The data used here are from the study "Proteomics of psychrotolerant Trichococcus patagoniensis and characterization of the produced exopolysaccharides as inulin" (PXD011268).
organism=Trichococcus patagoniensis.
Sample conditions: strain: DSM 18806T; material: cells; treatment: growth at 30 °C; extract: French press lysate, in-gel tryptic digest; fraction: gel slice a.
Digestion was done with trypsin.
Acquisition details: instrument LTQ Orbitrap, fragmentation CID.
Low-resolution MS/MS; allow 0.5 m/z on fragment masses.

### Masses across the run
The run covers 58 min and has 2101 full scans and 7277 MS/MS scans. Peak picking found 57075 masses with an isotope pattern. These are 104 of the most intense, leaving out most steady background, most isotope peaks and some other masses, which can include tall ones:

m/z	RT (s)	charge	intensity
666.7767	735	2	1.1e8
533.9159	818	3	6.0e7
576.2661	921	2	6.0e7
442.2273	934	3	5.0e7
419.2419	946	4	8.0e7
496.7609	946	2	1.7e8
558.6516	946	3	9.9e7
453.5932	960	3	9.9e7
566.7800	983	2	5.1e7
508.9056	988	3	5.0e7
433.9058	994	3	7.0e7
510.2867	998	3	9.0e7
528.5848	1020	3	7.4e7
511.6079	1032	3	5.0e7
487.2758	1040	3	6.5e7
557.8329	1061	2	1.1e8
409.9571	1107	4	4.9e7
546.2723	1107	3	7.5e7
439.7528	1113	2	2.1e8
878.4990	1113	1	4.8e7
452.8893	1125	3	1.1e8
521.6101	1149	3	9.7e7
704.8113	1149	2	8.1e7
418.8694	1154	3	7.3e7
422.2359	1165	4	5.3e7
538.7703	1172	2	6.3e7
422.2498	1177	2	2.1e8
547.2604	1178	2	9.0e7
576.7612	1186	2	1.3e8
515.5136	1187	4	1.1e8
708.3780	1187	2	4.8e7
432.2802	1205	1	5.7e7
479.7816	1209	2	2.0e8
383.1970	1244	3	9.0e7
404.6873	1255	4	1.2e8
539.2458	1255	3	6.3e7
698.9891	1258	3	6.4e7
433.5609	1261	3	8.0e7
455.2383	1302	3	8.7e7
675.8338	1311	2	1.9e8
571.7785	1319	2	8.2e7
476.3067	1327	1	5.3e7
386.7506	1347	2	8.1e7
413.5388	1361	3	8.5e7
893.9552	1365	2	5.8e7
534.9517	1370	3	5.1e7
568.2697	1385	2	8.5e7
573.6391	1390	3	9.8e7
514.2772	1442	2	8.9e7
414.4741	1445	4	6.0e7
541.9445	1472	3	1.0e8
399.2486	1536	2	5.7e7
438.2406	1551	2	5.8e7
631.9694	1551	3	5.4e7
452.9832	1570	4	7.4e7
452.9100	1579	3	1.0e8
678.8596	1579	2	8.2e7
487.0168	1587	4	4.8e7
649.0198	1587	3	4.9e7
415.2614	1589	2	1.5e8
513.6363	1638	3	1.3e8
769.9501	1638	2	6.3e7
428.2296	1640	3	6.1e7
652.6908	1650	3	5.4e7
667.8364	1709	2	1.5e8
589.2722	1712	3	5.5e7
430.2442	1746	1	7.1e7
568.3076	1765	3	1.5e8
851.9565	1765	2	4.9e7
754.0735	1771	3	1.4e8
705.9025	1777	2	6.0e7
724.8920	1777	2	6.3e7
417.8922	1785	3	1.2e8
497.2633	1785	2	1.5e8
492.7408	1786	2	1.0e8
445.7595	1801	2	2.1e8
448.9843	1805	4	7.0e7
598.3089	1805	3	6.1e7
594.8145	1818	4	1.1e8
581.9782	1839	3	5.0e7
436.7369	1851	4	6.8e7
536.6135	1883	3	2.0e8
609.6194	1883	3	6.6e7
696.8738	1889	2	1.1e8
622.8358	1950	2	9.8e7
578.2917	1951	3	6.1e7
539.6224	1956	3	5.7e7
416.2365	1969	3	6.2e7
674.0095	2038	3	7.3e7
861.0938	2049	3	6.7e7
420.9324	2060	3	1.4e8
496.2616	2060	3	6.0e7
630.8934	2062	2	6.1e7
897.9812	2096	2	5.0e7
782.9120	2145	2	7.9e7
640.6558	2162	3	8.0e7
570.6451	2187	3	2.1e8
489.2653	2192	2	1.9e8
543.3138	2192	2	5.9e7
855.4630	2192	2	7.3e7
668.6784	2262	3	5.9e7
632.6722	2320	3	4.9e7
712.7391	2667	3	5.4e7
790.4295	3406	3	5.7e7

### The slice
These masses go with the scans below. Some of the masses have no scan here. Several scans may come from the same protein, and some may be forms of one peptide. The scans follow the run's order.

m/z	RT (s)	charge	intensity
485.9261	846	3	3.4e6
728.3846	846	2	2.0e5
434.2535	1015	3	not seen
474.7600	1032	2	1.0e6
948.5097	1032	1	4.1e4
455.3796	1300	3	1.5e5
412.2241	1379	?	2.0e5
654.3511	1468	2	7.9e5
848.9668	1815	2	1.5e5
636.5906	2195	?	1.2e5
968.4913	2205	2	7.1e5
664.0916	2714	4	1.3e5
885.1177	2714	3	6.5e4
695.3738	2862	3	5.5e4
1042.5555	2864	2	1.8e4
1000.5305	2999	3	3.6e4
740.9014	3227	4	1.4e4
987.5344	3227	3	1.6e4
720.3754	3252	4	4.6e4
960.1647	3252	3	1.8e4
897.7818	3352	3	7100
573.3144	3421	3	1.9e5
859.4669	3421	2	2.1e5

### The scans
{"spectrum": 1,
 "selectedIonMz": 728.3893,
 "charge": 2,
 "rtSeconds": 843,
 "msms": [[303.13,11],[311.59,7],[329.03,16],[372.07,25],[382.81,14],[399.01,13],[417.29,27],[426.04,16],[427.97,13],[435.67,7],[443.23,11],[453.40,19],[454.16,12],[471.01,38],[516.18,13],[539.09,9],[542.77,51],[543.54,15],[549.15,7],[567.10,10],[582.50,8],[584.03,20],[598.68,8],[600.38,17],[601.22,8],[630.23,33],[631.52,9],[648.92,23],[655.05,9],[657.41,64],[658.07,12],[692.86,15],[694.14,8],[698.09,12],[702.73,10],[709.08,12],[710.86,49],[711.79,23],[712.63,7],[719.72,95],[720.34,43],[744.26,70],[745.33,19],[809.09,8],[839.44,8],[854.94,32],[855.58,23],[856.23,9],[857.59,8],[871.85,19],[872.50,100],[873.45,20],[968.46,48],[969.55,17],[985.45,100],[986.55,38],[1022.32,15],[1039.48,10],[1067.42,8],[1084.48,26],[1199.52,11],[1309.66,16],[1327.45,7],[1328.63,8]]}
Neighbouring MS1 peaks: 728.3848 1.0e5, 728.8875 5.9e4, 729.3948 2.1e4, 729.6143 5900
Proposed peptides:
* AANDVIQNNVNRK | 99%
Source protein: ATP-dependent DNA helicase (C8U37_10698, A0A2T5IMH2)
Annotation:
303.13 y2 +RK
516.18 y4 +VN
630.23 y5 +N
744.26 y6 +N
872.50 y7 +Q
985.45 y8 +I
1084.48 y9 +V
542.77 y9++
1199.52 y10 +D
600.38 y10++
657.41 y11++ +N
692.86 y12++ +A
372.07 b4
471.01 b5 +V
584.03 b6 +I
1039.48 b10
1309.66 b12 +NR
1067.42 y9-NH3
567.10 b6-NH3
694.14 b7-H2O
1022.32 b10-NH3
719.72 prec-H2O++
720.34 prec-NH3++
745.33 y6 13C
873.45 y7 13C
986.55 y8 13C

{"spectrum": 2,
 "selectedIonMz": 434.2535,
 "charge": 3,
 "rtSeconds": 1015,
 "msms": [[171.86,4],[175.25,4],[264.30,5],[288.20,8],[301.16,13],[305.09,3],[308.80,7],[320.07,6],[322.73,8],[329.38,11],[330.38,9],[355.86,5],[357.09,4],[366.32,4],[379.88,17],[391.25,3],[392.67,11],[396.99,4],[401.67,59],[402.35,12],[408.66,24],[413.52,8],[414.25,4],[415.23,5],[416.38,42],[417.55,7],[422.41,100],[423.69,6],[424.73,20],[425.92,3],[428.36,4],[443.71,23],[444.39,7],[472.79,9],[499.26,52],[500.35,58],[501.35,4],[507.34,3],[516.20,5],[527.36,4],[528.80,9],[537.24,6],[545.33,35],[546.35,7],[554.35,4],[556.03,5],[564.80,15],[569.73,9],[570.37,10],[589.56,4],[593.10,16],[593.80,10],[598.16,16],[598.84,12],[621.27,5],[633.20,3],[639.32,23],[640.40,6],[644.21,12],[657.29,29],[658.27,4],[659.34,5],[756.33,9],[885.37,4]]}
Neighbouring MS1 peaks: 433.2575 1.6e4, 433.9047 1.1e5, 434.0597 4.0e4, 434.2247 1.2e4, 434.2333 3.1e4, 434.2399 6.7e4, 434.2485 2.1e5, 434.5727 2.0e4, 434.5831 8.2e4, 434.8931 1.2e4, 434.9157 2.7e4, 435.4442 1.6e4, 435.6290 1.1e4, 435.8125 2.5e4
Proposed peptides:
* RGIGDASVEKLR | 99%
Source protein: ATP-dependent DNA helicase (C8U37_10698, A0A2T5IMH2)
Annotation:
175.25 y1 +R
288.20 y2 +L
416.38 y3 +K
545.33 y4 +E
644.21 y5 +V
401.67 y7++ +AS
499.26 b5
570.37 b6 +A
657.29 b7 +S
329.38 b7++
756.33 b8 +V
885.37 b9 +E
443.71 b9++
507.34 b10++ +K
527.36 y4-H2O
639.32 b7-H2O
417.55 y3 13C
546.35 y4 13C
640.40 b7-H2O 13C
658.27 b7 13C

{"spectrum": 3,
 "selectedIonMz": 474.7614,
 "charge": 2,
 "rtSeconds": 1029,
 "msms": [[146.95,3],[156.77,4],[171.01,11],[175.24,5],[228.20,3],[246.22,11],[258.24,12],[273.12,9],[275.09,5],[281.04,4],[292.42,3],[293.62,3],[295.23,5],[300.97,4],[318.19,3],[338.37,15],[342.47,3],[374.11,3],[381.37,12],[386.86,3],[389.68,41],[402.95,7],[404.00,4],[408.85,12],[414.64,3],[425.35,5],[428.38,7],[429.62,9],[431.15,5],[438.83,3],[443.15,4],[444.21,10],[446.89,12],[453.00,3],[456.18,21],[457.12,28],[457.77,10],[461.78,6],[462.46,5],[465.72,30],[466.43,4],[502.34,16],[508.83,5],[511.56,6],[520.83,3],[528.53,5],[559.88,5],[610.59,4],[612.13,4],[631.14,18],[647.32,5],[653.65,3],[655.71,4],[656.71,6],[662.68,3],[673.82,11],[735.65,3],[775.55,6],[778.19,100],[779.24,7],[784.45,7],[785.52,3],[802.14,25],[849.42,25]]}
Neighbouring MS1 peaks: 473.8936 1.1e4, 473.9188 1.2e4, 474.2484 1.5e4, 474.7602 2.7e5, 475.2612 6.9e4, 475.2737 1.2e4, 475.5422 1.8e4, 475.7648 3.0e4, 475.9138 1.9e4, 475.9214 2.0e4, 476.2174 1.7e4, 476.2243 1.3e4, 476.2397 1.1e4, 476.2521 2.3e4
Proposed peptides:
* VAFEQVQK | 99%
Source protein: Methionine synthase (C8U37_12421, A0A2T5IBA8)
Annotation:
146.95 y1 +K
275.09 y2 +Q
374.11 y3 +V
502.34 y4 +Q
631.14 y5 +E
778.19 y6 +F
389.68 y6++
849.42 y7 +A
171.01 b2 +VA
318.19 b3 +F
446.89 b4 +E
802.14 b7 +QVQ
465.72 prec-H2O++
779.24 y6 13C

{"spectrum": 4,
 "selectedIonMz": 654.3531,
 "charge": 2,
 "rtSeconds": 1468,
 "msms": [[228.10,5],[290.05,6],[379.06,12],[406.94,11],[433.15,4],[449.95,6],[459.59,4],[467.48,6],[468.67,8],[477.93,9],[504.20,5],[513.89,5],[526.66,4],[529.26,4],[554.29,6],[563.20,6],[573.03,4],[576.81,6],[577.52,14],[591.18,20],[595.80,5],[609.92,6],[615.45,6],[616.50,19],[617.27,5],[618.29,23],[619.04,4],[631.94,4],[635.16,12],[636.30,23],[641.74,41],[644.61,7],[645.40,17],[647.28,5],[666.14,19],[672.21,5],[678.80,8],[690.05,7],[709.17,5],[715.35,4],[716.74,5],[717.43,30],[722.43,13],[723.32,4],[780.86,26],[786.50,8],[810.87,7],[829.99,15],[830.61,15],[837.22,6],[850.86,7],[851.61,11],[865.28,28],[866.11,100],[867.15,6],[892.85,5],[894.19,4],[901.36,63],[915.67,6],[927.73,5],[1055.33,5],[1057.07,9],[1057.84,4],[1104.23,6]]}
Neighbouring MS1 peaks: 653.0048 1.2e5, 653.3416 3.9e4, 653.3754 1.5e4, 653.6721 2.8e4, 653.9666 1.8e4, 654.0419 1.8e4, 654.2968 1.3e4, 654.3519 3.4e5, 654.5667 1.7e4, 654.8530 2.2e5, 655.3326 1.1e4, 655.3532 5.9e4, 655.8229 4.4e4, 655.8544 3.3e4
Proposed peptides:
* YSGVAIVNSVNGK | 99%
Source protein: Methionine synthase (C8U37_12421, A0A2T5IBA8)
Annotation:
504.20 y5
618.29 y6 +N
717.43 y7 +V
901.36 y9 +AI
529.26 y11++ +GV
406.94 b4
477.93 b5 +A
591.18 b6 +I
290.05 b3-H2O
672.21 b7-H2O
379.06 a4
563.20 a6
645.40 prec-H2O++

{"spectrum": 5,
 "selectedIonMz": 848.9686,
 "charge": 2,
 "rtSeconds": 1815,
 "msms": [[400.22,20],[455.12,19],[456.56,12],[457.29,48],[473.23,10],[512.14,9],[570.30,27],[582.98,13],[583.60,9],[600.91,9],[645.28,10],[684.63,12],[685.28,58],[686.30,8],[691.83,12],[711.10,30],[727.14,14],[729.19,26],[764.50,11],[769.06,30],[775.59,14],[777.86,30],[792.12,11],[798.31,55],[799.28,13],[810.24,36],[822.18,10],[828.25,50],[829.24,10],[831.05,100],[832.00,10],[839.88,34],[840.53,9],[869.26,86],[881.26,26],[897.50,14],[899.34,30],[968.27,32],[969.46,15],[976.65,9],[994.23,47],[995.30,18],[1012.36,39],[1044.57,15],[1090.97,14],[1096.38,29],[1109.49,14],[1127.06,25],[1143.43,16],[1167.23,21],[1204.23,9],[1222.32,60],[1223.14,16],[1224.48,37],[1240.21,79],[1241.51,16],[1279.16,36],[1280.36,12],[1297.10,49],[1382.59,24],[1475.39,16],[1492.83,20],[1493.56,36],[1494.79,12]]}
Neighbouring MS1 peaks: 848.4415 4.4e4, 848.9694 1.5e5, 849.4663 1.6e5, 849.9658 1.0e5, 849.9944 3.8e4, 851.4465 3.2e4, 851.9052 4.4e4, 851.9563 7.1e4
Proposed peptides:
* AATAGTGAQVALDIGPVGK | 99%
Source protein: Methionine synthase (C8U37_12421, A0A2T5IBA8)
Annotation:
400.22 y4
457.29 y5 +G
570.30 y6 +I
685.28 y7 +D
798.31 y8 +L
869.26 y9 +A
968.27 y10 +V
1096.38 y11 +Q
1224.48 y13 +GA
1382.59 y15 +GT
691.83 y15++
777.86 y17++ +TA
473.23 b6
600.91 b8 +GA
729.19 b9 +Q
828.25 b10 +V
899.34 b11 +A
1012.36 b12 +L
1493.56 b17
455.12 b6-H2O
512.14 b7-H2O
582.98 b8-H2O
711.10 b9-H2O
810.24 b10-H2O
881.26 b11-H2O
1109.49 b13-H2O
839.88 prec-H2O++
686.30 y7 13C
799.28 y8 13C
829.24 b10 13C
969.46 y10 13C

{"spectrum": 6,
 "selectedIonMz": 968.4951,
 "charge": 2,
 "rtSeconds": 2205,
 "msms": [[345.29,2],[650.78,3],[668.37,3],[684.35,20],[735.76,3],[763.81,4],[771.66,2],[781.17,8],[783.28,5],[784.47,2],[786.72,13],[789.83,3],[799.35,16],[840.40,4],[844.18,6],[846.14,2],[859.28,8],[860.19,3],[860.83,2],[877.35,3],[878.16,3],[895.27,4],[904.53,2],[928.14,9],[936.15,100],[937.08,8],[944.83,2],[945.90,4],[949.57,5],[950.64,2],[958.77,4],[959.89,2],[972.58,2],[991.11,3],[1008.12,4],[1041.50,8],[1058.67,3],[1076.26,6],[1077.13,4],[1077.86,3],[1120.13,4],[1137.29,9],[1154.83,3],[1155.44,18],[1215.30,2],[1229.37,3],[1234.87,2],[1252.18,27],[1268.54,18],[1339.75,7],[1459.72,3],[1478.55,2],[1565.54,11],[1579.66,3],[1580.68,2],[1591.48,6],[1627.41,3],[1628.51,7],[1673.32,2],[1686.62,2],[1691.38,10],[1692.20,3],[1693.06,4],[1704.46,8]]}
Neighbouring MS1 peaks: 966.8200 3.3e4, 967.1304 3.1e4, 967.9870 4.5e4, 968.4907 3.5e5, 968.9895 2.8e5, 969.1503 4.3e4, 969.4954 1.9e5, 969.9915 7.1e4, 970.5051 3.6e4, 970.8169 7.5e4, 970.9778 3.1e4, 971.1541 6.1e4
Proposed peptides:
* AGQNPEALNLEDPELLGR | 99%
Source protein: Methionine synthase (C8U37_12421, A0A2T5IBA8)
Annotation:
684.35 y6
799.35 y7 +D
928.14 y8 +E
1041.50 y9 +L
1155.44 y10 +N
1268.54 y11 +L
1565.54 y14 +PEA
783.28 y14++
840.40 y15++ +N
895.27 b9
1008.12 b10 +L
1137.29 b11 +E
1252.18 b12 +D
1478.55 b14 +PE
1591.48 b15 +L
1704.46 b16 +L
877.35 b9-H2O
1686.62 b16-H2O

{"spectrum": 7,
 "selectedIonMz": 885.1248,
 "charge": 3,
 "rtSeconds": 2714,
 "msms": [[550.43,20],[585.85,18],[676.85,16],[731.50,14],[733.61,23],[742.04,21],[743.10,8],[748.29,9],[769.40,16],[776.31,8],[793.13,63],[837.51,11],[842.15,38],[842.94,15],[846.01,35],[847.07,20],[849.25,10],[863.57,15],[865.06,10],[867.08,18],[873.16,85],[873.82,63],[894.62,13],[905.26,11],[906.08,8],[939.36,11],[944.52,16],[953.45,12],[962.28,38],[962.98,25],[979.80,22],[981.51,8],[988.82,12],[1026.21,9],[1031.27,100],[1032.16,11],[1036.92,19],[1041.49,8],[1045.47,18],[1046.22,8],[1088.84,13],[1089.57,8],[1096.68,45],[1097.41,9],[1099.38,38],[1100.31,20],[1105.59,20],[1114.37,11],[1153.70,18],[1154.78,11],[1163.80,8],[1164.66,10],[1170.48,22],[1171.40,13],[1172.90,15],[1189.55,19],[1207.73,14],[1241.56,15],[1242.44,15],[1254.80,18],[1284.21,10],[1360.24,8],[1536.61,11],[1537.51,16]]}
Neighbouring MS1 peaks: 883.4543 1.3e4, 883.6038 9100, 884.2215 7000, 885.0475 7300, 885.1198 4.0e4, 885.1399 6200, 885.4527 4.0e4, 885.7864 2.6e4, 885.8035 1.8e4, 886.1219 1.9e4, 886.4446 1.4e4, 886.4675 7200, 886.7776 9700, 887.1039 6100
Proposed peptides:
* EFANMHNLTLLQAAHDVALSSVSGK | 99%
Source protein: ATP-dependent DNA helicase (C8U37_10698, A0A2T5IMH2)
Annotation:
748.29 y8
962.28 y10 +DV
1099.38 y11 +H
550.43 y11++
1170.48 y12 +A
585.85 y12++
1241.56 y13 +A
849.25 y17++
905.26 y18++ +L
1031.27 y20++ +HN
1096.68 y21++ +M
731.50 y21+++
1153.70 y22++ +N
793.13 y23+++ +A
842.15 y24+++ +F
846.01 b15++
988.82 b18++ +DVA
1045.47 b19++ +L
1088.84 b20++ +S
1536.61 b14-H2O
742.04 y15++ or b13++
953.45 b17++ or y19-H2O++
1100.31 y11 13C

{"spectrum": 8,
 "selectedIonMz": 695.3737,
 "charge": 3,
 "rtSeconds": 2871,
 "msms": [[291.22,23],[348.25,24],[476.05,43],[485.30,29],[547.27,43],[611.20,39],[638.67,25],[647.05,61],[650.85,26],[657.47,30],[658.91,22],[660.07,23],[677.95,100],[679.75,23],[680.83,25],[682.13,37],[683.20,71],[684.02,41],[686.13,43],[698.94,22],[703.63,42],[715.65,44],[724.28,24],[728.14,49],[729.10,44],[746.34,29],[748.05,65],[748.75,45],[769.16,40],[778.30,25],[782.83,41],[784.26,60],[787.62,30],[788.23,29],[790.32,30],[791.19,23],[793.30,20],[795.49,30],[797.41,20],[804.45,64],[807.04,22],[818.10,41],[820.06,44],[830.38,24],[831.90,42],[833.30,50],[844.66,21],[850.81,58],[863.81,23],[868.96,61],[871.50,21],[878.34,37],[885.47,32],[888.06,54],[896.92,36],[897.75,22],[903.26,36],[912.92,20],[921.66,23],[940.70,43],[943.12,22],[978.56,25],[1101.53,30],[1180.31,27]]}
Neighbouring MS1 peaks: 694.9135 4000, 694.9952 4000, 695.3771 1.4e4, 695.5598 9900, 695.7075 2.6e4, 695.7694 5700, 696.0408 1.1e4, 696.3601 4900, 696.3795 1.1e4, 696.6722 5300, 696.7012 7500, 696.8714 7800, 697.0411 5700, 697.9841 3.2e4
Proposed peptides:
* QAEAVLATEGPLLIMAGAGSGK | 99%
Source protein: ATP-dependent DNA helicase (C8U37_10698, A0A2T5IMH2)
Annotation:
291.22 y3 +SGK
348.25 y4 +G
476.05 y6 +GA
547.27 y7 +A
677.95 y8 +M
650.85 y14++
793.30 y17++ +LAT
878.34 y19++ +AV
943.12 y20++ +E
978.56 y21++ +A
683.20 b7
784.26 b8 +T
1180.31 b12
647.05 b13++ +L
703.63 b14++ +I
769.16 b15++ +M
833.30 b17++ +AG
868.96 b18++ +A
940.70 b20++ +GS
660.07 y8-H2O
684.02 b7 13C

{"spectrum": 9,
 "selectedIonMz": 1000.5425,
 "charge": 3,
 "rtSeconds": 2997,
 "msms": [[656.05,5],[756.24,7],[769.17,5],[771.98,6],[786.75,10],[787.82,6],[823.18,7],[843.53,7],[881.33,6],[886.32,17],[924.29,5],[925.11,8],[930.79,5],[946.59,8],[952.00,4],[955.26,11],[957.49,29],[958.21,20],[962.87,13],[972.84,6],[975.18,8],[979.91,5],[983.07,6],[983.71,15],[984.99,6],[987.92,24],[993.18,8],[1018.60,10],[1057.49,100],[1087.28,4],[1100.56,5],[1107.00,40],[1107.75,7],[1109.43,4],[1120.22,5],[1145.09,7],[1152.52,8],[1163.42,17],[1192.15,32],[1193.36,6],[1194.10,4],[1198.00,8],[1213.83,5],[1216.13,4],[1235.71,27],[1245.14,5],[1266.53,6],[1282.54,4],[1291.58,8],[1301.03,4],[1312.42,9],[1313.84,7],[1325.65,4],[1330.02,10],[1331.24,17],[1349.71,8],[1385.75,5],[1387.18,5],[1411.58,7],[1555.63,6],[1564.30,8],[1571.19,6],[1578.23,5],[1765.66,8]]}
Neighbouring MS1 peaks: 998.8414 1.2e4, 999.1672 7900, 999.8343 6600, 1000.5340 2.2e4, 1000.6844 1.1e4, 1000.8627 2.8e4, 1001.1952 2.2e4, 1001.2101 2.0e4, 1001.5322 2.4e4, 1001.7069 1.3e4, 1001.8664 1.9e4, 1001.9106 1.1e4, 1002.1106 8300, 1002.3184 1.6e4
Proposed peptides:
* IIDGMSGLVEAPLQFDSTKPEVLEAALR | 90%
Source protein: Methionine synthase (C8U37_12421, A0A2T5IBA8)
Annotation:
1313.84 y12
957.49 y17++
1057.49 y19++ +EA
1107.00 y20++ +V
1163.42 y21++ +L
1192.15 y22++ +G
1235.71 y23++ +S
1330.02 y25++ +GM
1387.18 y26++ +D
962.87 y27+++ +I
886.32 b9
786.75 b15++
1312.42 b25-H2O++
993.18 y18++ or b19-H2O++

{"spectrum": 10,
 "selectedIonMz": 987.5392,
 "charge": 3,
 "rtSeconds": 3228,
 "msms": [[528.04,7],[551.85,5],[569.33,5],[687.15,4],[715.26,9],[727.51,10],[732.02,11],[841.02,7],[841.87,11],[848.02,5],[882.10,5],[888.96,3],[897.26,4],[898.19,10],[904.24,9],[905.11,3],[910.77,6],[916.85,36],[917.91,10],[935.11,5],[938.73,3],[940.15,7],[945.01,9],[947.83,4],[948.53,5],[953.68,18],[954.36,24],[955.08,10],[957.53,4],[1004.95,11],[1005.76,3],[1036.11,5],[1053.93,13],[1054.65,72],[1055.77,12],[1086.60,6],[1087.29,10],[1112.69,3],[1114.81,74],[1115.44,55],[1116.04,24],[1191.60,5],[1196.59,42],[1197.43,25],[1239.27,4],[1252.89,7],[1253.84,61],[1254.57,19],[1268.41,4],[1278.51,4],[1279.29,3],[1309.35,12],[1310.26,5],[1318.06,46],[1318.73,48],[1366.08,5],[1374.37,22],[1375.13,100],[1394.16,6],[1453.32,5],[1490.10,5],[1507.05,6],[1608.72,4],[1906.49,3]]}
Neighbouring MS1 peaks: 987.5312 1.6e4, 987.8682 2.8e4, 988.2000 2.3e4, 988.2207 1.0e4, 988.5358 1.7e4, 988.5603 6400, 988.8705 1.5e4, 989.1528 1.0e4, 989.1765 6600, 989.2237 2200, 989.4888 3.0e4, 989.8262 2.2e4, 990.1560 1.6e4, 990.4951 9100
Proposed peptides:
* VLLENYGYDVIDLGKDVPIEEVVAVAK | 99%
Source protein: Methionine synthase (C8U37_12421, A0A2T5IBA8)
Annotation:
957.53 y9
1054.65 y10 +P
528.04 y10++
727.51 y14++
841.87 y16++ +DL
898.19 y17++ +I
947.83 y18++ +V
1004.95 y19++ +D
1086.60 y20++ +Y
1115.44 y21++ +G
1196.59 y22++ +Y
1253.84 y23++ +N
1318.06 y24++ +E
1375.13 y25++ +L
916.85 y25+++
904.24 b16++
954.36 b17++ +V
888.96 y17-H2O++
938.73 y18-H2O++
1309.35 y24-H2O++
945.01 b17-H2O++
715.26 y7 or b6-NH3
1055.77 y10 13C

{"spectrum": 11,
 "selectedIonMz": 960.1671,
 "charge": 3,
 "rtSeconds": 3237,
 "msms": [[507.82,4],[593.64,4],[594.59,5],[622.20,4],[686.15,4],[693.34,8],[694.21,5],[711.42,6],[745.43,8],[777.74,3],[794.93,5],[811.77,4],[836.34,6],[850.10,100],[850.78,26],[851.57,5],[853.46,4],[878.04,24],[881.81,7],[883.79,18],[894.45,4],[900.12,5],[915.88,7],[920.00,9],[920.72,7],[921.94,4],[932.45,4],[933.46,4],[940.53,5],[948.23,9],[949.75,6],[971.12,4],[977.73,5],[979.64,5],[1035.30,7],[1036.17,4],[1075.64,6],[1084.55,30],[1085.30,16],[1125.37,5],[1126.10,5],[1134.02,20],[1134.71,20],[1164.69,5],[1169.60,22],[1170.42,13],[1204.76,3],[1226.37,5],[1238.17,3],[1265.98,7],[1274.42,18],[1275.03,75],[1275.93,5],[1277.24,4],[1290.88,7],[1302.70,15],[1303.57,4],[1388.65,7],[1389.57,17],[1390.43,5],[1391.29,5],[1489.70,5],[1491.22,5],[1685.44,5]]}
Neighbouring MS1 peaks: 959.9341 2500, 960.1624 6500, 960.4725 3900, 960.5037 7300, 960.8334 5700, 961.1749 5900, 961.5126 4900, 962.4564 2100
Proposed peptides:
* DNTPLAVVDDHIVPALDEVGKLYEQK | 99%
Source protein: Methionine synthase (C8U37_12421, A0A2T5IBA8)
Annotation:
1489.70 y13
745.43 y13++
794.93 y14++ +V
920.00 y16++ +HI
977.73 y17++ +D
1035.30 y18++ +D
1084.55 y19++ +V
1134.02 y20++ +V
1169.60 y21++ +A
1226.37 y22++ +L
1275.03 y23++ +P
850.10 y23+++
883.79 y24+++ +T
711.42 b7
1389.57 b13
1238.17 b23++
1302.70 b24++ +E
878.04 y24-H2O+++
693.34 b7-H2O
694.21 b7-H2O 13C
1390.43 b13 13C

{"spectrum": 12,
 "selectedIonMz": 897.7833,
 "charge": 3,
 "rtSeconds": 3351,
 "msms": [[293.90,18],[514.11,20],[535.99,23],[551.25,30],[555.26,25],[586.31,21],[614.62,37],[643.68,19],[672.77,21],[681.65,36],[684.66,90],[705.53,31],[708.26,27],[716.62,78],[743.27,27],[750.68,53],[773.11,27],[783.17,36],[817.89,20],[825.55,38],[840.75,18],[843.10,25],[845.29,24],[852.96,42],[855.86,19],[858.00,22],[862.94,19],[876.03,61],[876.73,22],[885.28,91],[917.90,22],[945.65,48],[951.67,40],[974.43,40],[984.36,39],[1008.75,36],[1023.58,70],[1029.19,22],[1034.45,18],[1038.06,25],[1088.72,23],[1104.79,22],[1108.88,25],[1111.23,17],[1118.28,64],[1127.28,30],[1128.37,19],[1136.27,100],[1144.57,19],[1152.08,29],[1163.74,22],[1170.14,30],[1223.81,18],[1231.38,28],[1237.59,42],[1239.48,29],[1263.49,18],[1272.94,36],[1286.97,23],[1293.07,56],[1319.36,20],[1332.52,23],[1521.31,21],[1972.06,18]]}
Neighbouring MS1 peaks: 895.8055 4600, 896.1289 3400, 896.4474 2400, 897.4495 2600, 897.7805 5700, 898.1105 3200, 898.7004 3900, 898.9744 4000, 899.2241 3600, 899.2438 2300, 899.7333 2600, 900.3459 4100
Proposed peptides:
* KQIGEELLLFDGAMGTMLQTYGM[Oxidation]K via the M+1 peak | 99%
Source protein: Methionine synthase (C8U37_12421, A0A2T5IBA8)
Annotation:
514.11 y4
743.27 y6 +QT
586.31 b10++
672.77 b12++ +DG
708.26 b13++ +A
917.90 b17++
974.43 b18++ +L
1272.94 b23++
1152.08 y21-H2O++
1088.72 y9 or b20++

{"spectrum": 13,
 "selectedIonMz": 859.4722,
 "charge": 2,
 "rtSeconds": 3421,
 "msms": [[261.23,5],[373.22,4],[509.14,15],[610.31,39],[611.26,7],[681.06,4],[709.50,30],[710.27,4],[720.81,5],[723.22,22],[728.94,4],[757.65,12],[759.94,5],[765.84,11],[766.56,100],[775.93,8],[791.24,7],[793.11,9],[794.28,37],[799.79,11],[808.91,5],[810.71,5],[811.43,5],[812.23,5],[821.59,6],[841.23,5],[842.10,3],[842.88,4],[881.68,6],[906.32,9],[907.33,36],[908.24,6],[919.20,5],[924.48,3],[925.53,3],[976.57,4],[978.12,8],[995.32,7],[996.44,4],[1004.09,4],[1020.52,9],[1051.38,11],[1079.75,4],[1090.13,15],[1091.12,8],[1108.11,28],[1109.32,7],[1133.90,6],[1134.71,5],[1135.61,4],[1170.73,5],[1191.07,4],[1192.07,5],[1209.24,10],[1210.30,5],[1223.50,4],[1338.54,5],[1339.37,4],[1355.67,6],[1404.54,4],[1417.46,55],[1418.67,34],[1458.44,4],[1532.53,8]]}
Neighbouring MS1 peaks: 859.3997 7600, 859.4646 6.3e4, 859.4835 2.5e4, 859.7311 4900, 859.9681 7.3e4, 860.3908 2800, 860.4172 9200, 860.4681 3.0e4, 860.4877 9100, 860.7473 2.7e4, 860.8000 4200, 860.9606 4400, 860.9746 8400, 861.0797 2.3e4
Proposed peptides:
* SVNPWNILAITFTNK | 99%
Source protein: ATP-dependent DNA helicase (C8U37_10698, A0A2T5IMH2)
Annotation:
509.14 y4
610.31 y5 +T
723.22 y6 +I
794.28 y7 +A
907.33 y8 +L
1020.52 y9 +I
1417.46 y12 +PWN
709.50 y12++
766.56 y13++ +N
924.48 b8
995.32 b9 +A
681.06 b6-NH3
793.11 b7-H2O
906.32 b8-H2O
1338.54 b12-H2O
611.26 y5 13C
908.24 y8 13C
996.44 b9 13C
1339.37 b12-H2O 13C

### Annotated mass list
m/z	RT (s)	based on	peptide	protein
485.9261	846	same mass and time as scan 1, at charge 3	AANDVIQNNVNRK	ATP-dependent DNA helicase (A0A2T5IMH2)
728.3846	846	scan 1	AANDVIQNNVNRK	ATP-dependent DNA helicase (A0A2T5IMH2)
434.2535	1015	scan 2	RGIGDASVEKLR	ATP-dependent DNA helicase (A0A2T5IMH2)
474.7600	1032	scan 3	VAFEQVQK	Methionine synthase (A0A2T5IBA8)
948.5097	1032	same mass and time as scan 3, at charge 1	VAFEQVQK	Methionine synthase (A0A2T5IBA8)
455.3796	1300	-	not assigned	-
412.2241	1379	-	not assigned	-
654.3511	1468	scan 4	YSGVAIVNSVNGK	Methionine synthase (A0A2T5IBA8)
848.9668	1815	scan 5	AATAGTGAQVALDIGPVGK	Methionine synthase (A0A2T5IBA8)
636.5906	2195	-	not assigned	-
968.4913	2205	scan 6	AGQNPEALNLEDPELLGR	Methionine synthase (A0A2T5IBA8)
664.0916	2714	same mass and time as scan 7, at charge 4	EFANMHNLTLLQAAHDVALSSVSGK	ATP-dependent DNA helicase (A0A2T5IMH2)
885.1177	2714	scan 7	EFANMHNLTLLQAAHDVALSSVSGK	ATP-dependent DNA helicase (A0A2T5IMH2)
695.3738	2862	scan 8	QAEAVLATEGPLLIMAGAGSGK	ATP-dependent DNA helicase (A0A2T5IMH2)
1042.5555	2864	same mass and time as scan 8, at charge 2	QAEAVLATEGPLLIMAGAGSGK	ATP-dependent DNA helicase (A0A2T5IMH2)
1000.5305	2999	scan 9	IIDGMSGLVEAPLQFDSTKPEVLEAALR	Methionine synthase (A0A2T5IBA8)
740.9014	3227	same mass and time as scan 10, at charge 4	VLLENYGYDVIDLGKDVPIEEVVAVAK	Methionine synthase (A0A2T5IBA8)
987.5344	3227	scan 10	VLLENYGYDVIDLGKDVPIEEVVAVAK	Methionine synthase (A0A2T5IBA8)
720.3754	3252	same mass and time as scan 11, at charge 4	DNTPLAVVDDHIVPALDEVGKLYEQK	Methionine synthase (A0A2T5IBA8)
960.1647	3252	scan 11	DNTPLAVVDDHIVPALDEVGKLYEQK	Methionine synthase (A0A2T5IBA8)
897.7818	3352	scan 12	KQIGEELLLFDGAMGTMLQTYGM[Oxidation]K via the M+1 peak	Methionine synthase (A0A2T5IBA8)
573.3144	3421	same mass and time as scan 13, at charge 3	SVNPWNILAITFTNK	ATP-dependent DNA helicase (A0A2T5IMH2)
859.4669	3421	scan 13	SVNPWNILAITFTNK	ATP-dependent DNA helicase (A0A2T5IMH2)

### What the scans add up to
- Scans 1, 2, 7, 8 and 13: 5 peptides of ATP-dependent DNA helicase (C8U37_10698, A0A2T5IMH2). These scans cover residues 15-36, 52-66, 294-306 and 419-455 of its 757 residues.
- Scans 3, 4, 5, 6, 9, 10, 11 and 12: 8 peptides of Methionine synthase (C8U37_12421, A0A2T5IBA8). These scans cover residues 5-46, 91-109, 342-349, 372-399, 401-413, 611-636 and 693-719 of its 793 residues.